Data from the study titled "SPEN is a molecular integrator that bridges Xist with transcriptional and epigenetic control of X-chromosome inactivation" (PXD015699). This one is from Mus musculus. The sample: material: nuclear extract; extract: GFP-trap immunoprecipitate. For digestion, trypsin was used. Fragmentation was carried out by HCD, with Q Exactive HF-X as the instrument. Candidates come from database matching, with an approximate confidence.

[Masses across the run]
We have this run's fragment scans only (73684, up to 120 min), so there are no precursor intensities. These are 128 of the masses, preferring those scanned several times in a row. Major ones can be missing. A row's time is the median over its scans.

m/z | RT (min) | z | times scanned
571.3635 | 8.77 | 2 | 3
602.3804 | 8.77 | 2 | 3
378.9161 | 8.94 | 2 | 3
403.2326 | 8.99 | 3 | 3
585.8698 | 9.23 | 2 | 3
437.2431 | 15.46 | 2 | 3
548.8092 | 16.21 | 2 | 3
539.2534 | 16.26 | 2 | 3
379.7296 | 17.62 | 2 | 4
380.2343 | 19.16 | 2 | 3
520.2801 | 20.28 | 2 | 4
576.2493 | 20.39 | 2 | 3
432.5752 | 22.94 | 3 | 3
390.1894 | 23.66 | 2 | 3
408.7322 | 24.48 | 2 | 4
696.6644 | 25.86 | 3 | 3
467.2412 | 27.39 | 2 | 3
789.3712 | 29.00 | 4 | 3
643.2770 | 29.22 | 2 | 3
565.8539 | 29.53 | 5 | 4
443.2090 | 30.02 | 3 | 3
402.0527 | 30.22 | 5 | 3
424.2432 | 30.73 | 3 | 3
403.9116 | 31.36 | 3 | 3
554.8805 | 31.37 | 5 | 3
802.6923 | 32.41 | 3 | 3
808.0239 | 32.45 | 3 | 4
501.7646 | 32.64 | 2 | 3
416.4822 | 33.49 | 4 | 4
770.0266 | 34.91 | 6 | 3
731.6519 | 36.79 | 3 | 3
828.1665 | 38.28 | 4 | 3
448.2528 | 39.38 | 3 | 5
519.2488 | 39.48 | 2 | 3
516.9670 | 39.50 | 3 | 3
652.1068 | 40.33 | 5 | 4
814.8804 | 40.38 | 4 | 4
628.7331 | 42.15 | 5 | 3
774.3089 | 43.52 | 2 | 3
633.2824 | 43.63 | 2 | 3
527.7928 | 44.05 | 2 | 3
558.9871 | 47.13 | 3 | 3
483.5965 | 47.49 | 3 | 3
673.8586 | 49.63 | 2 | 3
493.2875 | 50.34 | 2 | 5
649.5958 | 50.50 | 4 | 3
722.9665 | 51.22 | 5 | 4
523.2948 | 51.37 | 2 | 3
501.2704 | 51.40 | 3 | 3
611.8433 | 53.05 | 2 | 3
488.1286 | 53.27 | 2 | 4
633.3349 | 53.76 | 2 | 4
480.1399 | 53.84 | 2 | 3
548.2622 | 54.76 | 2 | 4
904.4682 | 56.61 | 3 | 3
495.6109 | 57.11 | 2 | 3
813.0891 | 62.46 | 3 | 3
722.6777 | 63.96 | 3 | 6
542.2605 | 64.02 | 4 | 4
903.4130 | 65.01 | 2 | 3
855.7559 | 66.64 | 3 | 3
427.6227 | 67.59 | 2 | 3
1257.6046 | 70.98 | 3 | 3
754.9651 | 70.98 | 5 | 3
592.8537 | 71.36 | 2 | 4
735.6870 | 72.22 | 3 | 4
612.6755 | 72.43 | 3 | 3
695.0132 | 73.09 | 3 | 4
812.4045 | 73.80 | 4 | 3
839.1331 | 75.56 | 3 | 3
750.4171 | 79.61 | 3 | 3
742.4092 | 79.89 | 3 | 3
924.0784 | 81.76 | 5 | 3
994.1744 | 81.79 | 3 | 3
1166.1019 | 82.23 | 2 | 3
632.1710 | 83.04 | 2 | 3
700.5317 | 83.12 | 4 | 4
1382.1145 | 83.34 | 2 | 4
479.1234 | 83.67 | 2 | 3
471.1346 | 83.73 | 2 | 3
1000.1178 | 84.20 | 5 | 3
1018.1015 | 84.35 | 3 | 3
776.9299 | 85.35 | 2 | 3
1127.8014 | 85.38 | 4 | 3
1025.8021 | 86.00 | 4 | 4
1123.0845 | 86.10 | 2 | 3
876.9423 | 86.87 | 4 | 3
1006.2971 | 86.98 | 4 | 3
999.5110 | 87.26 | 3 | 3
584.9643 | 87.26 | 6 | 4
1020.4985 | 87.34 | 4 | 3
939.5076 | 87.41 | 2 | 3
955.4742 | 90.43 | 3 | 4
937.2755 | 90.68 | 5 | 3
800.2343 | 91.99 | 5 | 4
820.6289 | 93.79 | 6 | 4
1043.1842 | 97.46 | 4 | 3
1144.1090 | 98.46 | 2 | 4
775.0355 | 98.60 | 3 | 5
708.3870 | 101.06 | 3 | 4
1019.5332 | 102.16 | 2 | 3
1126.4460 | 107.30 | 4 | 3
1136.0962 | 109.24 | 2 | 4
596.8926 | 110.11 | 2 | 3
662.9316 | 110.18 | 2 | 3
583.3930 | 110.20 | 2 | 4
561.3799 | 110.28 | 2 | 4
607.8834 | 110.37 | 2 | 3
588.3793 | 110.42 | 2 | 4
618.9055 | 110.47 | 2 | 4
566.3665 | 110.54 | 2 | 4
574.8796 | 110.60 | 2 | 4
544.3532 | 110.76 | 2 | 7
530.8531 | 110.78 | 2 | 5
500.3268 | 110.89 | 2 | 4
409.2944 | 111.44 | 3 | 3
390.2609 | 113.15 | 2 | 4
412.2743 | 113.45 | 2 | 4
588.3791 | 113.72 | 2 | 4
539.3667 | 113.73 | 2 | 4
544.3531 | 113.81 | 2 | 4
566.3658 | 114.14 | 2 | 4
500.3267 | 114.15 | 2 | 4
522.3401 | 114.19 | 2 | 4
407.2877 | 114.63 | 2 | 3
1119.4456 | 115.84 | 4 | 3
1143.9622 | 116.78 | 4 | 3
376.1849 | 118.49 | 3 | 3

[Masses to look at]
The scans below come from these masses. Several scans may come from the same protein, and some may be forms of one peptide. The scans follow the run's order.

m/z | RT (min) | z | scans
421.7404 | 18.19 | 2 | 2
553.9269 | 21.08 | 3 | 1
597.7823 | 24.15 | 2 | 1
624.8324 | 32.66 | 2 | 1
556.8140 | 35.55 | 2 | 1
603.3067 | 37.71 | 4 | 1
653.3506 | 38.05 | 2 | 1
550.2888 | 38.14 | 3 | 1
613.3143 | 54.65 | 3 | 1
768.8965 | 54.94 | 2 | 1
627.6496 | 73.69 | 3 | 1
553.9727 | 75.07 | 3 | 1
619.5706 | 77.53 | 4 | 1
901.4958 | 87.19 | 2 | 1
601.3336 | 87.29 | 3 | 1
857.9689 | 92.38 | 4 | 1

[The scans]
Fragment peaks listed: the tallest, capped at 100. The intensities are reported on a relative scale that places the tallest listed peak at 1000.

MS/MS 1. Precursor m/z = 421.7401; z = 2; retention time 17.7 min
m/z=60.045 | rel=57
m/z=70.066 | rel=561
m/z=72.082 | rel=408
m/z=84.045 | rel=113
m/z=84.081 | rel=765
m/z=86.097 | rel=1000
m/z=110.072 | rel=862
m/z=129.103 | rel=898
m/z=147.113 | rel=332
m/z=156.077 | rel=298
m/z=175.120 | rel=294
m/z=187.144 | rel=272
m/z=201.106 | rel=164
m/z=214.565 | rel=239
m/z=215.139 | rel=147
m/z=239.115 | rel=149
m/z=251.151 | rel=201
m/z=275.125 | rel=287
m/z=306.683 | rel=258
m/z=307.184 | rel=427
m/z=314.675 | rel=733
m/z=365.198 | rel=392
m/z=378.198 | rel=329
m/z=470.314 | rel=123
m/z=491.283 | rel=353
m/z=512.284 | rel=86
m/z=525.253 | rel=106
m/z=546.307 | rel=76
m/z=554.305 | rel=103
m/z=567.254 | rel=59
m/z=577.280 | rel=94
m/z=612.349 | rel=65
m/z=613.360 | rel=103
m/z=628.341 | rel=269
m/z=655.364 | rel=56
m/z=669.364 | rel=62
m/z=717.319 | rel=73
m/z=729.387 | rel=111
Hits:
* LTHLSSGK (confidence 99%)
Protein: Protein Shroom2 (Shroom2, A2ALU4)
Labelled peaks: 60.045 = imm. S, 84.081 = imm. K-NH3, 86.097 = imm. L/I, 110.072 = imm. H, 129.103 = y1-H2O+, 147.113 = y1+, 187.144 = a2+, 215.139 = b2+, 239.115 = int. TH, 251.151 = int. HL, 314.675 = y6++, 365.198 = y7++, 378.198 = y4+, 491.283 = y5+, 628.341 = y6+, 729.387 = y7+

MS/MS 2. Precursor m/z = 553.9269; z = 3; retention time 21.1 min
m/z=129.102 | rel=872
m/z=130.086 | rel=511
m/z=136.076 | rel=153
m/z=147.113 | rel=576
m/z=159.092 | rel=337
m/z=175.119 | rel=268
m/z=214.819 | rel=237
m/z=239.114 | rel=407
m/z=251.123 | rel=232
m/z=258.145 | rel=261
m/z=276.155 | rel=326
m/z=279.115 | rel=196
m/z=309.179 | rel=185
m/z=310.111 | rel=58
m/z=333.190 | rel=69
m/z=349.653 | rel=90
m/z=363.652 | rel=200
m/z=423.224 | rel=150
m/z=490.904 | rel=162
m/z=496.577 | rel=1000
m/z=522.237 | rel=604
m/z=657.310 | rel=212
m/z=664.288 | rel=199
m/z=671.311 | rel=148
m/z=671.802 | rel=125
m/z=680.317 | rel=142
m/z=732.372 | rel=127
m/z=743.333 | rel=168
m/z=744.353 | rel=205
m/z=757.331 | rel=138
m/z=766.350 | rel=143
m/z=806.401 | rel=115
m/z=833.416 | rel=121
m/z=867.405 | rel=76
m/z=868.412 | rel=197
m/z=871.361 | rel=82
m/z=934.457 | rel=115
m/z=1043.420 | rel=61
Hits:
* GDHRMETTDRQWK (confidence 99%)
Protein: Protein Shroom2 (Shroom2, A2ALU4)
Labelled peaks: 129.102 = y1-H2O+, 130.086 = y1-NH3+, 147.113 = y1+, 159.092 = imm. W, 309.179 = y4++, 310.111 = b3+, 333.190 = y2+, 363.652 = b6++, 496.577 = y11+++, 664.288 = b11++, 732.372 = y5+, 744.353 = y11++, 757.331 = b12++, 833.416 = y6+, 934.457 = y7+, 1043.420 = b9+

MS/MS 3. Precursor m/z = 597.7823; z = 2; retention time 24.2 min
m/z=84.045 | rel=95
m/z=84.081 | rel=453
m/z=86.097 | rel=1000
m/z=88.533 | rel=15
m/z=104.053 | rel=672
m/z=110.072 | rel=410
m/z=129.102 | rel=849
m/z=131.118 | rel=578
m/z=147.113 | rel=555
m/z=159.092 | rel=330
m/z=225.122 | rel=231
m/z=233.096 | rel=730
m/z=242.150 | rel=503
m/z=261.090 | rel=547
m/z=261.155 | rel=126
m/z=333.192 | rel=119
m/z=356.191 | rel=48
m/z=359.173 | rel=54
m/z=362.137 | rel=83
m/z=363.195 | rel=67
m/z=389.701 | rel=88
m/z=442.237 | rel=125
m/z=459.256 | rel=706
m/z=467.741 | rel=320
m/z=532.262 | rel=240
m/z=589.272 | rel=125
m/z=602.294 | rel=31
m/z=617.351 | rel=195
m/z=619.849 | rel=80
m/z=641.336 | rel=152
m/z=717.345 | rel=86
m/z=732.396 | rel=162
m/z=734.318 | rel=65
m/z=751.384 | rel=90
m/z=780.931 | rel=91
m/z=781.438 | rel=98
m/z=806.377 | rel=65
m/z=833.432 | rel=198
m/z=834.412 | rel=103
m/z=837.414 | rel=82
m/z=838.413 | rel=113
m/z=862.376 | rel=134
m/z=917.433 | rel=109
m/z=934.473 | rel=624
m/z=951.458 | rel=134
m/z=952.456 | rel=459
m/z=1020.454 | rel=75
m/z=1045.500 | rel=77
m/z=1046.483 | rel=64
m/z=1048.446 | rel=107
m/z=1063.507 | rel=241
Compared with scan 2, this peptide measures about 465.21 Da lighter. Recurring here: that scan's y1+, y2+, y6+ and y7+.
Hits:
* METTDRQWK (confidence 99%)
Protein: Protein Shroom2 (Shroom2, A2ALU4)
Labelled peaks: 84.045 = imm. E-H2O, 84.081 = imm. K-NH3, 104.053 = imm. M, 129.102 = y1-H2O+, 147.113 = y1+, 159.092 = imm. W, 233.096 = a2+, 261.090 = b2+, 333.192 = y2+, 362.137 = b3+, 467.741 = y7++, 532.262 = y8++, 589.272 = prec-NH3++, 617.351 = y4+, 734.318 = b6+, 833.432 = y6+, 862.376 = b7+, 934.473 = y7+, 1020.454 = a8+, 1045.500 = y8-H2O+, 1046.483 = y8-NH3+, 1048.446 = b8+, 1063.507 = y8+
Another precursor seems to contribute: LQNSYQPTNK/2 at m/z 596.80, with 242.150 = b2+, 261.155 = y2+, 356.191 = b3+, 459.256 = y4+, 837.414 = y7+, 951.458 = y8+

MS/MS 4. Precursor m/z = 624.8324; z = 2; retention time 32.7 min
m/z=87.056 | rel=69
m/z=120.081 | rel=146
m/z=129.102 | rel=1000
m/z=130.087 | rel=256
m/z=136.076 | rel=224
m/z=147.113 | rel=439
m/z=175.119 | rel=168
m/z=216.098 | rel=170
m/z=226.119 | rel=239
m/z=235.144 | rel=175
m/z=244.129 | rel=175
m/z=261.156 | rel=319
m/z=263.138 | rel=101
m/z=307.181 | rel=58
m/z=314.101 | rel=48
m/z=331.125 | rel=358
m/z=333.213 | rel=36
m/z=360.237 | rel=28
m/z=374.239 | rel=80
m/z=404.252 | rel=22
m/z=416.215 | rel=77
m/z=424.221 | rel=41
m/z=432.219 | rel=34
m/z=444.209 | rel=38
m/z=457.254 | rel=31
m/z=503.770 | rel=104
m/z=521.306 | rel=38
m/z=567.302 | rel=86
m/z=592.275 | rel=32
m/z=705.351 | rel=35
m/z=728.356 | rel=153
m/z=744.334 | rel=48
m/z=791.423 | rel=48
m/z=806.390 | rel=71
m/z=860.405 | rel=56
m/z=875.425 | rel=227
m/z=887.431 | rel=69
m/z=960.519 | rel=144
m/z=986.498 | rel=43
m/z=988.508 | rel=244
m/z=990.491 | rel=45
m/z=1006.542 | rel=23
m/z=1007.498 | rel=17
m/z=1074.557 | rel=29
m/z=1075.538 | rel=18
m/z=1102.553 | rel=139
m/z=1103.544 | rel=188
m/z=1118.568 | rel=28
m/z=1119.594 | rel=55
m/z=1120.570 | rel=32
Hits:
* IEERAEFLNK (confidence 99%)
Protein: Caldesmon 1 (Cald1, E9QA16)
Labelled peaks: 87.056 = imm. N, 120.081 = imm. F, 129.102 = y1-H2O+, 130.087 = y1-NH3+, 147.113 = y1+, 244.129 = y2-NH3+, 261.156 = y2+, 374.239 = y3+, 503.770 = y8++, 521.306 = y4+, 728.356 = b6+, 875.425 = b7+, 960.519 = a8+, 988.508 = b8+, 1074.557 = a9+, 1102.553 = b9+

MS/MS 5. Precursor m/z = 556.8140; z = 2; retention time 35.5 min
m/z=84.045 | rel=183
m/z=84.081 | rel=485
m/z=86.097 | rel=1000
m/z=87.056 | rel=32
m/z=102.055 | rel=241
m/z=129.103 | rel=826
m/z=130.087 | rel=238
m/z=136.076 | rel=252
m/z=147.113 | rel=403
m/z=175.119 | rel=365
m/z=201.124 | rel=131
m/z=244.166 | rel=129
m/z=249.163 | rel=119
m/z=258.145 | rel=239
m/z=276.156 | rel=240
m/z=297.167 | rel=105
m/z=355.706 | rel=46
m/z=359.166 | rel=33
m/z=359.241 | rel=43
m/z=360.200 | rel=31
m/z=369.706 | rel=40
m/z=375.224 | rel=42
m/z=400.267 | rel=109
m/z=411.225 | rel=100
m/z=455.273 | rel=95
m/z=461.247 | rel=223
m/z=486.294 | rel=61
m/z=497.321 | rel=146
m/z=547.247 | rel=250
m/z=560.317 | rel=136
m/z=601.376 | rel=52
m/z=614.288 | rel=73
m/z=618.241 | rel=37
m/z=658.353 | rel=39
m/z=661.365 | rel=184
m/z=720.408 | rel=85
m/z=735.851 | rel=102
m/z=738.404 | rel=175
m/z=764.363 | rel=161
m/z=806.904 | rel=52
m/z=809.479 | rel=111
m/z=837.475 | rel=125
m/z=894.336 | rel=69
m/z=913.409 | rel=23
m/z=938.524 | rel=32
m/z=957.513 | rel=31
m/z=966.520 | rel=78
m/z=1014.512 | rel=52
Hits:
* ARNLPWVEK (confidence 98%)
Protein: Replication factor C subunit 5 (Rfc5, Q9D0F6)
Labelled peaks: 84.045 = imm. E-H2O, 84.081 = imm. K-NH3, 86.097 = imm. L/I, 87.056 = imm. N, 102.055 = imm. E, 129.103 = y1-H2O+, 130.087 = y1-NH3+, 147.113 = y1+, 258.145 = y2-H2O+, 276.156 = y2+, 369.706 = b6++, 375.224 = y3+, 455.273 = b4+, 658.353 = y5+, 738.404 = b6+, 809.479 = a7+, 837.475 = b7+, 938.524 = a8+, 966.520 = b8+

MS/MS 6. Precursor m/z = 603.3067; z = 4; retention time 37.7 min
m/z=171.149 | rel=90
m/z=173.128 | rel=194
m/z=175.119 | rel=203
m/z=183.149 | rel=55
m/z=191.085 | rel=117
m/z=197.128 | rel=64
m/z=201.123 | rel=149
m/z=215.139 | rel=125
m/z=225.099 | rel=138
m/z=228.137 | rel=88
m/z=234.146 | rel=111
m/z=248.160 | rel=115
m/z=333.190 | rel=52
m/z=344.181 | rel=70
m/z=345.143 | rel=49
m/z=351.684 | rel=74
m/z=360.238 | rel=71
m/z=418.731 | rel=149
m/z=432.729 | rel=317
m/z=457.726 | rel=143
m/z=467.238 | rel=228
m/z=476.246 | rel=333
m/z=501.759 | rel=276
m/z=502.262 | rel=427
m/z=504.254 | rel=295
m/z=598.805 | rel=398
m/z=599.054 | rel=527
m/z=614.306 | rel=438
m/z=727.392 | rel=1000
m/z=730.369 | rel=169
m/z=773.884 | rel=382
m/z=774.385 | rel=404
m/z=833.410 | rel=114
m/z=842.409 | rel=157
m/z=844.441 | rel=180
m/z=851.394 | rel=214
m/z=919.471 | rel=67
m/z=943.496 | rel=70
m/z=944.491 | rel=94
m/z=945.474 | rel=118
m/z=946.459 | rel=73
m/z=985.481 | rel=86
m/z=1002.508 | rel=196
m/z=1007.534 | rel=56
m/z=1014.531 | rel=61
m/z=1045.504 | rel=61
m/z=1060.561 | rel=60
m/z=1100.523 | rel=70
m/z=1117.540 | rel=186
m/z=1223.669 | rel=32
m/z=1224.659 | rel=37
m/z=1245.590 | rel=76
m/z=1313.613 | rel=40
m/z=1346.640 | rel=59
Hits:
* QRTPMLHSLTQDGTWRPGNSK (confidence 98%)
Protein: Protein Shroom2 (Shroom2, A2ALU4)
Labelled peaks: 173.128 = int. SL-CO, 197.128 = int. LT-H2O, 201.123 = int. SL, 215.139 = int. LT, 225.099 = int. HS, 234.146 = y2+, 345.143 = int. TQD, 432.729 = b7++, 467.238 = b8-H2O++, 476.246 = b8++, 501.759 = y9++, 502.262 = y5+, 598.805 = prec-H2O++++, 599.054 = prec-NH3++++, 614.306 = b5+, 727.392 = b6+, 730.369 = y13++, 773.884 = y14++, 774.385 = y14++ iso1, 833.410 = y15-H2O++, 842.409 = y15++, 844.441 = y7+, 946.459 = b16-NH3++, 985.481 = y9-NH3+, 1002.508 = y9+, 1100.523 = y10-NH3+, 1117.540 = y10+, 1245.590 = y11+, 1346.640 = y12+

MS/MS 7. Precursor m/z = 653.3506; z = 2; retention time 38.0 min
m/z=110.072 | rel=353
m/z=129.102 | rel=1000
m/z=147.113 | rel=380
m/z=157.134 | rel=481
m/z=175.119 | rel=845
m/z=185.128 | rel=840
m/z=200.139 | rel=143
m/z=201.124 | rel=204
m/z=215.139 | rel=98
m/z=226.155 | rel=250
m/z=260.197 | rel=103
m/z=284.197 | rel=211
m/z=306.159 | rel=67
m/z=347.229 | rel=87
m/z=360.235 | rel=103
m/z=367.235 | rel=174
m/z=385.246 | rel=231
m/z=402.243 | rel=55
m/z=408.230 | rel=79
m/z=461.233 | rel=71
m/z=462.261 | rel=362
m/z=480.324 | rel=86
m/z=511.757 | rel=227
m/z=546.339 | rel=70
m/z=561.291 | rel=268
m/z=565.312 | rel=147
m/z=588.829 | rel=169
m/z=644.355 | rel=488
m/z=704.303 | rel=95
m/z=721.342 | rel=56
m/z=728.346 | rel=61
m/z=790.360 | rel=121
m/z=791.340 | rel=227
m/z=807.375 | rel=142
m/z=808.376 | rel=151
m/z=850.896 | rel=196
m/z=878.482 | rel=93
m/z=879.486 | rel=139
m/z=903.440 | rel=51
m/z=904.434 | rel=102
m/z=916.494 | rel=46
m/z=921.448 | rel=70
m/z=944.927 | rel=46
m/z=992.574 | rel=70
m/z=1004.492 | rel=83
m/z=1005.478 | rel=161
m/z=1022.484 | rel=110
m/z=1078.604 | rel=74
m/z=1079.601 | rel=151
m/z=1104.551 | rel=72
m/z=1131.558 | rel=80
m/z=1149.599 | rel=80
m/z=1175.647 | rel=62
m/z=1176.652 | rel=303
Hits:
* ALVTLSSGDMRR (confidence 99%)
Protein: Replication factor C subunit 5 (Rfc5, Q9D0F6)
Labelled peaks: 157.134 = a2+, 175.119 = y1+, 185.128 = b2+, 201.124 = int. VT, 215.139 = int. TL, 284.197 = b3+, 367.235 = b4-H2O+, 385.246 = b4+, 461.233 = y8++, 462.261 = y3+, 480.324 = b5-H2O+, 511.757 = y9++, 561.291 = y10++, 721.342 = y6+, 790.360 = y7-H2O+, 791.340 = y7-NH3+, 808.376 = y7+, 903.440 = y8-H2O+, 904.434 = y8-NH3+, 1004.492 = y9-H2O+, 1005.478 = y9-NH3+, 1104.551 = y10-NH3+
Another precursor seems to contribute: KPSISITTESLK/2 at m/z 652.38, with 147.113 = y1+, 226.155 = b2+, 260.197 = y2+, 347.229 = y3+, 878.482 = y8+, 1078.604 = y10+, 1175.647 = y11+

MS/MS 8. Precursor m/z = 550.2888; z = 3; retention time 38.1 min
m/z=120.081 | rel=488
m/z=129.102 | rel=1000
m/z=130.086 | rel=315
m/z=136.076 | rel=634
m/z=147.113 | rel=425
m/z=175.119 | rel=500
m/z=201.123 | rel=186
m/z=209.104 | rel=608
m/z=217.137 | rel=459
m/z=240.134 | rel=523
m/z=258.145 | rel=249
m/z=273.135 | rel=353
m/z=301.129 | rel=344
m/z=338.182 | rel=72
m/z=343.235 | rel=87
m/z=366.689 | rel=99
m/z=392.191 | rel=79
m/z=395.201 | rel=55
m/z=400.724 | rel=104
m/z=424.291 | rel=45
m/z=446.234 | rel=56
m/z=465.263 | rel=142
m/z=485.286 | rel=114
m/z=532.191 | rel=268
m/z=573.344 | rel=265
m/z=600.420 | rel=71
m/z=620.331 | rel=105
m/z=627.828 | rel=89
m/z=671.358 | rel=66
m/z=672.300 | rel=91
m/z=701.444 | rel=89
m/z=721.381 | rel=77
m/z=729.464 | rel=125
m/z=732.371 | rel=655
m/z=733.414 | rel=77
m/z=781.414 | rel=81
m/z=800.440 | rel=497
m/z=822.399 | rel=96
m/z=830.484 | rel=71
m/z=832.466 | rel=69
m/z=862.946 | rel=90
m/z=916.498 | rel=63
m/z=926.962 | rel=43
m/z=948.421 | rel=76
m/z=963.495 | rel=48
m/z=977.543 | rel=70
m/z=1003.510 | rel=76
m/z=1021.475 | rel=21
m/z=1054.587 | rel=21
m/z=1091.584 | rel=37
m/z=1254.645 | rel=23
Hits:
* AHSVYNFEKPVVMK (confidence 99%)
Protein: Origin recognition complex subunit 4 (Orc4, O88708)
Labelled peaks: 120.081 = imm. F, 129.102 = y1-H2O+, 130.086 = y1-NH3+, 136.076 = imm. Y, 147.113 = y1+, 209.104 = b2+, 395.201 = b4+, 424.291 = int. KPVV, 573.344 = y5+, 627.828 = y10++, 672.300 = b6+, 701.444 = y6+, 830.484 = y7+, 948.421 = b8+, 977.543 = y8+, 1091.584 = y9+, 1254.645 = y10+

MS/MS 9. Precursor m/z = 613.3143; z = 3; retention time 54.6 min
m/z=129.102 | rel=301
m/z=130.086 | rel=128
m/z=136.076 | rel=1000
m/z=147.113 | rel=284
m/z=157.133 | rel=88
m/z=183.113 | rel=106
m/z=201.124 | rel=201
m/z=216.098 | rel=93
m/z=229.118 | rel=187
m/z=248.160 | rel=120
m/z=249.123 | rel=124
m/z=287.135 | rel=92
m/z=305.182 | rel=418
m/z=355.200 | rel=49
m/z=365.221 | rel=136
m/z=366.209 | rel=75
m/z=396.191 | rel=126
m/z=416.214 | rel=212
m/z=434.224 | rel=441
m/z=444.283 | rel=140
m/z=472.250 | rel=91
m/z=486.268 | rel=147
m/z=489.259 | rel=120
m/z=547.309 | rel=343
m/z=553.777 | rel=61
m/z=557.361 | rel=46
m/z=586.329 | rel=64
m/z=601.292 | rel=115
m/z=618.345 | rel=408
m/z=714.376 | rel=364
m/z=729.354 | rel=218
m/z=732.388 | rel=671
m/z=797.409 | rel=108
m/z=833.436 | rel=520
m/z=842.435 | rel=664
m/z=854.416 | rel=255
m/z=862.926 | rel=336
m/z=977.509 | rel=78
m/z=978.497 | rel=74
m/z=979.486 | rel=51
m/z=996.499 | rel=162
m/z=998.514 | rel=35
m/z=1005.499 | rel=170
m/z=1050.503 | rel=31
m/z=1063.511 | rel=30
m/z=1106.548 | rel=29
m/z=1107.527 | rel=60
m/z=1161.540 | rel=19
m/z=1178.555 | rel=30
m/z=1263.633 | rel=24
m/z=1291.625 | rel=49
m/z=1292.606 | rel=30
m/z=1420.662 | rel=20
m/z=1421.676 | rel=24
Hits:
* IDSRLEQYTNAIEGTK (confidence 99%)
Protein: Caldesmon 1 (Cald1, E9QA16)
Labelled peaks: 129.102 = y1-H2O+, 130.086 = y1-NH3+, 136.076 = imm. Y, 147.113 = y1+, 201.124 = a2+, 216.098 = int. TN, 229.118 = b2+, 248.160 = y2+, 287.135 = int. TNA, 305.182 = y3+, 416.214 = y4-H2O+, 434.224 = y4+, 472.250 = b4+, 486.268 = int. SRLE, 547.309 = y5+, 553.777 = b9++, 618.345 = y6+, 714.376 = b6+, 732.388 = y7+, 833.436 = y8+, 842.435 = b7+, 854.416 = y15-NH3++, 862.926 = y15++, 977.509 = a8+, 978.497 = y9-H2O+, 996.499 = y9+, 1005.499 = b8+, 1106.548 = b9+, 1107.527 = y10-NH3+, 1263.633 = a11+, 1291.625 = b11+

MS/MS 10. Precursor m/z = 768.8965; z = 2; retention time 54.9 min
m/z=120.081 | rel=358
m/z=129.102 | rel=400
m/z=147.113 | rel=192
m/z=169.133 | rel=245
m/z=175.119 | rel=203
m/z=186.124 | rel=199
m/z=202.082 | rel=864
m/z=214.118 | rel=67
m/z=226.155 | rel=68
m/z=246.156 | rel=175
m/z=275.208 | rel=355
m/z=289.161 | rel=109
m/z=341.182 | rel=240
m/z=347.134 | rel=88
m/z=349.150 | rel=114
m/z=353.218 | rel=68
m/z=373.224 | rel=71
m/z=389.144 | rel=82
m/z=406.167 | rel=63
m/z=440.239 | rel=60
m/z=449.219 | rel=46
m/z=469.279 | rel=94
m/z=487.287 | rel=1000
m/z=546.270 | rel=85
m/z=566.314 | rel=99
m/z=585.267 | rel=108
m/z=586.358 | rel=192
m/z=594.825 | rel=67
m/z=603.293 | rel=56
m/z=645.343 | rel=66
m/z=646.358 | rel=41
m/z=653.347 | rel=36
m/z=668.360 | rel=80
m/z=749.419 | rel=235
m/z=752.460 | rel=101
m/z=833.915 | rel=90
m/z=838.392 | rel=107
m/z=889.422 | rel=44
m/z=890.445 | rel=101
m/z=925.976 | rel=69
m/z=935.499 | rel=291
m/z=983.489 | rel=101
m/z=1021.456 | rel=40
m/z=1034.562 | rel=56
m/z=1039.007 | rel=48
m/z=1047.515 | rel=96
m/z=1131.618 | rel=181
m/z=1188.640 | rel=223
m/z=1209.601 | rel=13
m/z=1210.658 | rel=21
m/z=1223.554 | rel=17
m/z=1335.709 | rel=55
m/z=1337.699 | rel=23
Hits:
* SNFGPVWYVPDKK (confidence 99%)
Protein: Protein Shroom2 (Shroom2, A2ALU4)
Labelled peaks: 120.081 = imm. F, 129.102 = y1-H2O+, 147.113 = y1+, 202.082 = b2+, 275.208 = y2+, 341.182 = int. PDK, 349.150 = b3+, 389.144 = b4-NH3+, 449.219 = int. VWY, 469.279 = y4-H2O+, 487.287 = y4+, 546.270 = int. PVWY, 566.314 = y9++, 585.267 = b6-NH3+, 586.358 = y5+, 594.825 = y10++, 645.343 = int. PVWYV, 668.360 = y11++, 749.419 = y6+, 935.499 = y7+, 1034.562 = y8+, 1131.618 = y9+, 1188.640 = y10+, 1335.709 = y11+

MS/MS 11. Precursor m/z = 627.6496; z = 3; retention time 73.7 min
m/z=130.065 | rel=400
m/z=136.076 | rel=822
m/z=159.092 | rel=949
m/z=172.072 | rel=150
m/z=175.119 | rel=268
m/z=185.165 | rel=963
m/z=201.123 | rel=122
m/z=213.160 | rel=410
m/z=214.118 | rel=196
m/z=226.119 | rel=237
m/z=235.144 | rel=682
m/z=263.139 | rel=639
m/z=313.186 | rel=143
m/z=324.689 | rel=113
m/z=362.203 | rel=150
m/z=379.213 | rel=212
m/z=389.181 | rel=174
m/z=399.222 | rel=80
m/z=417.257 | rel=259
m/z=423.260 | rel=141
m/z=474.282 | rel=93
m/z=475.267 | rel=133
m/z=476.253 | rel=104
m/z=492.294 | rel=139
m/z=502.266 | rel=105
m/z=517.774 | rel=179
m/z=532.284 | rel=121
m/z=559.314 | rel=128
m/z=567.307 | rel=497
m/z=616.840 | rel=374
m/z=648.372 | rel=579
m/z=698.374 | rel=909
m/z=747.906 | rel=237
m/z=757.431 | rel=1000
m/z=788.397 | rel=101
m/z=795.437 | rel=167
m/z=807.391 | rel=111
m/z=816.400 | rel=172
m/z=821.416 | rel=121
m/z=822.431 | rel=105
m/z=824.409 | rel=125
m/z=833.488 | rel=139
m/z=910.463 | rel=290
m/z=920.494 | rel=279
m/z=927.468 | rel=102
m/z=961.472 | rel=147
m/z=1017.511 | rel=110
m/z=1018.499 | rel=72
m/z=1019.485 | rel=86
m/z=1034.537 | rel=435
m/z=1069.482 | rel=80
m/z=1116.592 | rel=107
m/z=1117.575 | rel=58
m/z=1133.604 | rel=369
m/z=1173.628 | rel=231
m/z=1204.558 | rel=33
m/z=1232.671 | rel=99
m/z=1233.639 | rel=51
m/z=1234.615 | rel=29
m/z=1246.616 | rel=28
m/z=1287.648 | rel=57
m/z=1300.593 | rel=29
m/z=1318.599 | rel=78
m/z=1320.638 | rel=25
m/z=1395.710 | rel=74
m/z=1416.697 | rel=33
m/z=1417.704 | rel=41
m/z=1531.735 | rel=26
Hits:
* QIHLMNSFDFPQYLK (confidence 99%)
Protein: Origin recognition complex subunit 4 (Orc4, O88708)
Labelled peaks: 136.076 = imm. Y, 324.689 = y5++, 379.213 = b3+, 423.260 = y3+, 474.282 = b4-H2O+, 475.267 = b4-NH3+, 492.294 = b4+, 648.372 = y5+, 795.437 = y6+, 824.409 = b7+, 910.463 = y7+, 1069.482 = b9-NH3+
Another precursor seems to contribute: LVEGILHAPDAGWGNLVYVVNYPKDNKR/5 at m/z 628.33, with 175.119 = y1+, 213.160 = b2+, 399.222 = b4+, 417.257 = y3+, 532.284 = y4+, 757.431 = y6+, 833.488 = b8+, 920.494 = y7+, 1034.537 = y8+, 1133.604 = y9+, 1173.628 = b12+, 1232.671 = y10+

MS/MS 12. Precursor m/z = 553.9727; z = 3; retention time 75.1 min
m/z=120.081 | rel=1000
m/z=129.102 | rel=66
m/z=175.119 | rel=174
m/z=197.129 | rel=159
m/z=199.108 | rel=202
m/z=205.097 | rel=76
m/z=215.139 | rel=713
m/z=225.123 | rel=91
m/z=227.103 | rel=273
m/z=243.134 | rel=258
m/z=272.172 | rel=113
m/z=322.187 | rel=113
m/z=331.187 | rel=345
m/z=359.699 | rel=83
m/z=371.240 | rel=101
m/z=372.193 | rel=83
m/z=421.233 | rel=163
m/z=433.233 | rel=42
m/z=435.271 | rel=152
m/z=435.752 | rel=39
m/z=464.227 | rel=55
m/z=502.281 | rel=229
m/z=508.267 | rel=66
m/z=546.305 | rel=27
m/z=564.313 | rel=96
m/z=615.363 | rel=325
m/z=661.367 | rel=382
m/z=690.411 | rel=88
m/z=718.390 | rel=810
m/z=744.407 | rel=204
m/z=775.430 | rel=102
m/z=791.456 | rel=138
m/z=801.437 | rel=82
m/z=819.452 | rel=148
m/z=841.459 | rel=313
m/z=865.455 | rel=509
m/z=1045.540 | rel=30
Hits:
* FRFGPLTPELMVPR (confidence 99%)
Protein: Replication factor C subunit 5 (Rfc5, Q9D0F6)
Labelled peaks: 120.081 = imm. F, 175.119 = y1+, 197.129 = int. VP, 199.108 = int. TP, 205.097 = int. FG, 215.139 = int. LT, 227.103 = int. PE, 243.134 = y4-NH3++, 272.172 = y2+, 371.240 = y3+, 421.233 = y7++, 433.233 = b3-H2O+, 502.281 = y4+, 508.267 = b4+, 615.363 = y5+, 744.407 = y6+, 791.456 = a7+, 801.437 = b7-H2O+, 819.452 = b7+, 841.459 = y7+, 1045.540 = b9+
Another precursor seems to contribute: ELFGPELFR/2 at m/z 554.30, with 322.187 = y2+, 435.271 = y3+, 564.313 = y4+, 661.367 = y5+, 718.390 = y6+, 865.455 = y7+

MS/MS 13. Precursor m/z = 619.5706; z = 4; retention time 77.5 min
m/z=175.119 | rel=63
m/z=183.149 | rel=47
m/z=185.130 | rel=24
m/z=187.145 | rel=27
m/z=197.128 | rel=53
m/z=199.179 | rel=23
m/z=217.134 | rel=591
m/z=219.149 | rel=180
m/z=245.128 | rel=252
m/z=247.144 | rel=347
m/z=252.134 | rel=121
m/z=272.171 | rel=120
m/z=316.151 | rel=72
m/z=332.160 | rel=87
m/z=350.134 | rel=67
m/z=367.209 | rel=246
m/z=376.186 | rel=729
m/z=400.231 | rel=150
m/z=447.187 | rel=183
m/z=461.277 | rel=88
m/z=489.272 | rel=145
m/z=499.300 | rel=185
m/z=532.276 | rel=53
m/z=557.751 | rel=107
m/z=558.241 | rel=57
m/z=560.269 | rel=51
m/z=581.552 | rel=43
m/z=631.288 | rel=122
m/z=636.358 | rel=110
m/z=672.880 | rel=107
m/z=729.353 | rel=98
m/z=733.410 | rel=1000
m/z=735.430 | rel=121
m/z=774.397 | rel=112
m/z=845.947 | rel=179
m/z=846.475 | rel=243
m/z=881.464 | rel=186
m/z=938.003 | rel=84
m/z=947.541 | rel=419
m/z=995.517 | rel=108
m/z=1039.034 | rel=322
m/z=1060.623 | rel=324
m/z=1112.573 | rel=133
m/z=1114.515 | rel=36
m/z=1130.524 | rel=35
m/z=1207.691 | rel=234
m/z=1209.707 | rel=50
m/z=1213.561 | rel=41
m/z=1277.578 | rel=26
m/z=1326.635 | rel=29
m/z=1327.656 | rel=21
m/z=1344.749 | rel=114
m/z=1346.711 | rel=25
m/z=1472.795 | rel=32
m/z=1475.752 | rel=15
Hits:
* GPPFSDLASMQHFITLPHVQPR (confidence 99%)
Protein: Protein Shroom2 (Shroom2, A2ALU4)
Labelled peaks: 175.119 = y1+, 185.130 = int. LA, 217.134 = int. PF-CO, 245.128 = int. PF, 252.134 = b3+, 272.171 = y2+, 316.151 = int. SDL, 332.160 = int. PFS, 350.134 = int. FSD, 367.209 = y6++, 400.231 = y3+, 447.187 = int. PFSD, 499.300 = y4+, 560.269 = int. PFSDL, 636.358 = y5+, 672.880 = y11++, 733.410 = y6+, 774.397 = y20+++, 845.947 = y14++, 881.464 = y15++, 938.003 = y16++, 947.541 = y8+, 995.517 = y17++, 1039.034 = y18++, 1060.623 = y9+, 1112.573 = y19++, 1207.691 = y10+, 1344.749 = y11+, 1472.795 = y12+

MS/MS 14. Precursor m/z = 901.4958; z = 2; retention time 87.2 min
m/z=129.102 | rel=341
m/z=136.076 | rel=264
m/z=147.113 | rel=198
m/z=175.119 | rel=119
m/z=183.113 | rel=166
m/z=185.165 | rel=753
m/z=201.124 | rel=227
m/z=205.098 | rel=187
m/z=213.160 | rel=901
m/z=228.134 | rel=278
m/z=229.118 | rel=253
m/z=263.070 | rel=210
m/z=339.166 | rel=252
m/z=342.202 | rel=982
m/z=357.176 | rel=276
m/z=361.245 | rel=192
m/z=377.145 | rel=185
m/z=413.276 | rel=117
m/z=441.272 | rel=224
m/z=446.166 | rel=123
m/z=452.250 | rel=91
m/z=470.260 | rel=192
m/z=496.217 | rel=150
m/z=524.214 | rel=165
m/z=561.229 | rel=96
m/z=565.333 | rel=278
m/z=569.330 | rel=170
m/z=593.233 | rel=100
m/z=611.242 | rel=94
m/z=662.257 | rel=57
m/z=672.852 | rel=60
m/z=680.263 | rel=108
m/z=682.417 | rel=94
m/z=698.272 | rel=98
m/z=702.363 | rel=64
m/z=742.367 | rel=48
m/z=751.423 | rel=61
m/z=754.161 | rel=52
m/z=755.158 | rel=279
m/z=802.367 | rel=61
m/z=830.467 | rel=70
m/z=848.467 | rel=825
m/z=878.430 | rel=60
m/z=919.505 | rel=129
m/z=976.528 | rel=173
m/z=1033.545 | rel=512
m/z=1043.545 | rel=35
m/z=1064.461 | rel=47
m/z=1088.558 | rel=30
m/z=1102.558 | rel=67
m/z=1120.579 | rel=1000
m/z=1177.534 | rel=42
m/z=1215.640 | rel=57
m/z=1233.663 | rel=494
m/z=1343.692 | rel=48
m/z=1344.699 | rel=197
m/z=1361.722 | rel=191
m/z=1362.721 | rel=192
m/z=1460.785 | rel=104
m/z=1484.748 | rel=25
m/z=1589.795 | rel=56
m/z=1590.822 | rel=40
Hits:
* LVEVQLSGGAPWGFTLK (confidence 99%)
Protein: Protein Shroom2 (Shroom2, A2ALU4)
Labelled peaks: 129.102 = y1-H2O+, 147.113 = y1+, 183.113 = int. LS-H2O, 185.165 = a2+, 201.124 = int. LS, 205.098 = int. GF, 213.160 = b2+, 228.134 = int. VQ, 229.118 = int. VE, 339.166 = int. EVQ-H2O, 342.202 = b3+, 357.176 = int. EVQ, 361.245 = y3+, 413.276 = a4+, 441.272 = b4+, 470.260 = int. EVQL, 565.333 = y5+, 569.330 = b5+, 672.852 = y13-NH3++, 682.417 = b6+, 702.363 = int. PWGFTL, 848.467 = y7+, 919.505 = y8+, 976.528 = y9+, 1033.545 = y10+, 1120.579 = y11+, 1233.663 = y12+, 1344.699 = y13-NH3+, 1361.722 = y13+, 1362.721 = y13+ iso1, 1460.785 = y14+

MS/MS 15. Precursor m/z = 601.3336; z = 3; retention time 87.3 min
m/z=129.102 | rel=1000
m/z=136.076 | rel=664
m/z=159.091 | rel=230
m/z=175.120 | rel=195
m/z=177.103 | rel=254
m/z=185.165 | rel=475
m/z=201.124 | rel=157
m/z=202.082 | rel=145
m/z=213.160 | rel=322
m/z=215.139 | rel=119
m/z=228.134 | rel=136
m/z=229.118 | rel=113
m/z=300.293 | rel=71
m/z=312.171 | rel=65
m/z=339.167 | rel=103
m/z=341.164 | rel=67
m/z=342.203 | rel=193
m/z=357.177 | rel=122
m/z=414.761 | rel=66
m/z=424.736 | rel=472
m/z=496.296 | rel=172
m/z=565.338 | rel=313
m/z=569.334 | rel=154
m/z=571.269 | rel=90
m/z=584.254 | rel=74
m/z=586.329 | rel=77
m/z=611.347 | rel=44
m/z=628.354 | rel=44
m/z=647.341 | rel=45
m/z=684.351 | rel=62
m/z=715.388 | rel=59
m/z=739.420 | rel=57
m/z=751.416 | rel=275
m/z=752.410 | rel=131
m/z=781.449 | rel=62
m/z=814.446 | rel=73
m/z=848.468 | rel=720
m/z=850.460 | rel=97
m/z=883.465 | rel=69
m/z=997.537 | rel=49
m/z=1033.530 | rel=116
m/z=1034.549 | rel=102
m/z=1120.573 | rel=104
The same neutral mass as scan 14, in a different charge state and at about the same time. Shared peaks include that scan's b2+, b3+, b5+, y5+, y7+, y10+ and y11+.
Hits:
* LVEVQLSGGAPWGFTLK (confidence 99%)
Protein: Protein Shroom2 (Shroom2, A2ALU4)
Labelled peaks: 129.102 = y1-H2O+, 159.091 = imm. W, 185.165 = a2+, 201.124 = int. LS, 202.082 = int. SGG, 213.160 = b2+, 215.139 = int. TL, 228.134 = int. VQ, 229.118 = int. VE, 339.167 = int. EVQ-H2O, 341.164 = int. PWG, 342.203 = b3+, 357.177 = int. EVQ, 424.736 = y7++, 565.338 = y5+, 569.334 = b5+, 751.416 = y6+, 752.410 = b7-NH3+, 848.468 = y7+, 1033.530 = y10+, 1034.549 = b11-NH3+, 1120.573 = y11+

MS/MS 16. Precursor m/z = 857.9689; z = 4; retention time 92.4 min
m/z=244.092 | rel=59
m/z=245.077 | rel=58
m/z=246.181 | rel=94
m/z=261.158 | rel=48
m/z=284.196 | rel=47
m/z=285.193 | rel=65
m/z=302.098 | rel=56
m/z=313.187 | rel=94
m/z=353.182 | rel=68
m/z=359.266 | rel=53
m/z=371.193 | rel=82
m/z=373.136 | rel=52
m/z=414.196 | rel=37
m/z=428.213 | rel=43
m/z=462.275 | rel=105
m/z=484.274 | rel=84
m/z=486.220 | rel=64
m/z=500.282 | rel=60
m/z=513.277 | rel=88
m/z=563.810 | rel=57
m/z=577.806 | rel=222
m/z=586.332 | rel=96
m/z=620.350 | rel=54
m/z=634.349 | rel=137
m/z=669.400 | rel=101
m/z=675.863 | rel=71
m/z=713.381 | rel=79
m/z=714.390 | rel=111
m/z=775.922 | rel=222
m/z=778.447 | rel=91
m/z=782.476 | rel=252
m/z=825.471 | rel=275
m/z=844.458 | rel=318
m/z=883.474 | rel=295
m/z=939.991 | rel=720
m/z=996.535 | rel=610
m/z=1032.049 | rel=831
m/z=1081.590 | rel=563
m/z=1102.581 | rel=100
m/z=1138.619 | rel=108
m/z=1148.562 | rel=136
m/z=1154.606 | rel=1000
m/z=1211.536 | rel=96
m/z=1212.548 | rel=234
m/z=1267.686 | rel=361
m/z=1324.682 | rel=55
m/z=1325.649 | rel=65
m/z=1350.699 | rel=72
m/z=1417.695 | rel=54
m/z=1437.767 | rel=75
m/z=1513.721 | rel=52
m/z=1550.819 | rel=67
Hits:
* AAAVDKLLAGDEIVAINDVSLSGFRQEAICLVK (confidence 99%)
Protein: Protein Shroom2 (Shroom2, A2ALU4)
Labelled peaks: 244.092 = int. AGD, 245.077 = int. DE, 246.181 = y2+, 284.196 = int. IVA, 285.193 = a4+, 302.098 = int. GDE, 313.187 = b4+, 359.266 = y3+, 373.136 = int. AGDE, 414.196 = int. AIND, 428.213 = b5+, 462.275 = y4+, 513.277 = b11++, 577.806 = b12++, 634.349 = b13++, 669.400 = b7+, 675.863 = y12++, 775.922 = y14++, 782.476 = b8+, 939.991 = y17++, 996.535 = y18++, 1032.049 = y19++, 1081.590 = y20++, 1154.606 = b12+, 1267.686 = b13+, 1550.819 = y14+

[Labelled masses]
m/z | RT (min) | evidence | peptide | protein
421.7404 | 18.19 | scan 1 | LTHLSSGK | Shroom2
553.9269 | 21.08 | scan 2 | GDHRMETTDRQWK | Shroom2
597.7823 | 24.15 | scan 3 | METTDRQWK | Shroom2
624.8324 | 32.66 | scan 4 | IEERAEFLNK | Cald1
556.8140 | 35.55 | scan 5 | ARNLPWVEK | Rfc5
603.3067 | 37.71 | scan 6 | QRTPMLHSLTQDGTWRPGNSK | Shroom2
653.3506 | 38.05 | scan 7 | ALVTLSSGDMRR | Rfc5
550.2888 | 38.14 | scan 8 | AHSVYNFEKPVVMK | Orc4
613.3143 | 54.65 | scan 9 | IDSRLEQYTNAIEGTK | Cald1
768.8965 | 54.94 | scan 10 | SNFGPVWYVPDKK | Shroom2
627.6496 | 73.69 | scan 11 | QIHLMNSFDFPQYLK | Orc4
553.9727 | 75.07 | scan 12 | FRFGPLTPELMVPR | Rfc5
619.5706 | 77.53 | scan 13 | GPPFSDLASMQHFITLPHVQPR | Shroom2
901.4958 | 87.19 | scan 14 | LVEVQLSGGAPWGFTLK | Shroom2
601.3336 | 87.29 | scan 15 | LVEVQLSGGAPWGFTLK | Shroom2
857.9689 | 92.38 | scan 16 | AAAVDKLLAGDEIVAINDVSLSGFRQEAICLVK | Shroom2

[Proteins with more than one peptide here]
- Scans 1, 2, 3, 6, 10, 13, 14, 15 and 16: 8 peptides of Protein Shroom2 (Shroom2, A2ALU4). These scans cover residues 26-42, 62-94, 302-314, 343-385 and 604-624 of its 1481 residues.
- Scans 4 and 9: 2 peptides of Caldesmon 1 (Cald1, E9QA16). These scans cover residues 390-399 and 418-433 of its 536 residues.
- Scans 5, 7 and 12: 3 peptides of Replication factor C subunit 5 (Rfc5, Q9D0F6). These scans cover residues 16-24, 171-184 and 203-214 of its 339 residues.
- Scans 8 and 11: 2 peptides of Origin recognition complex subunit 4 (Orc4, O88708). These scans cover residues 211-225 and 358-371 of its 433 residues.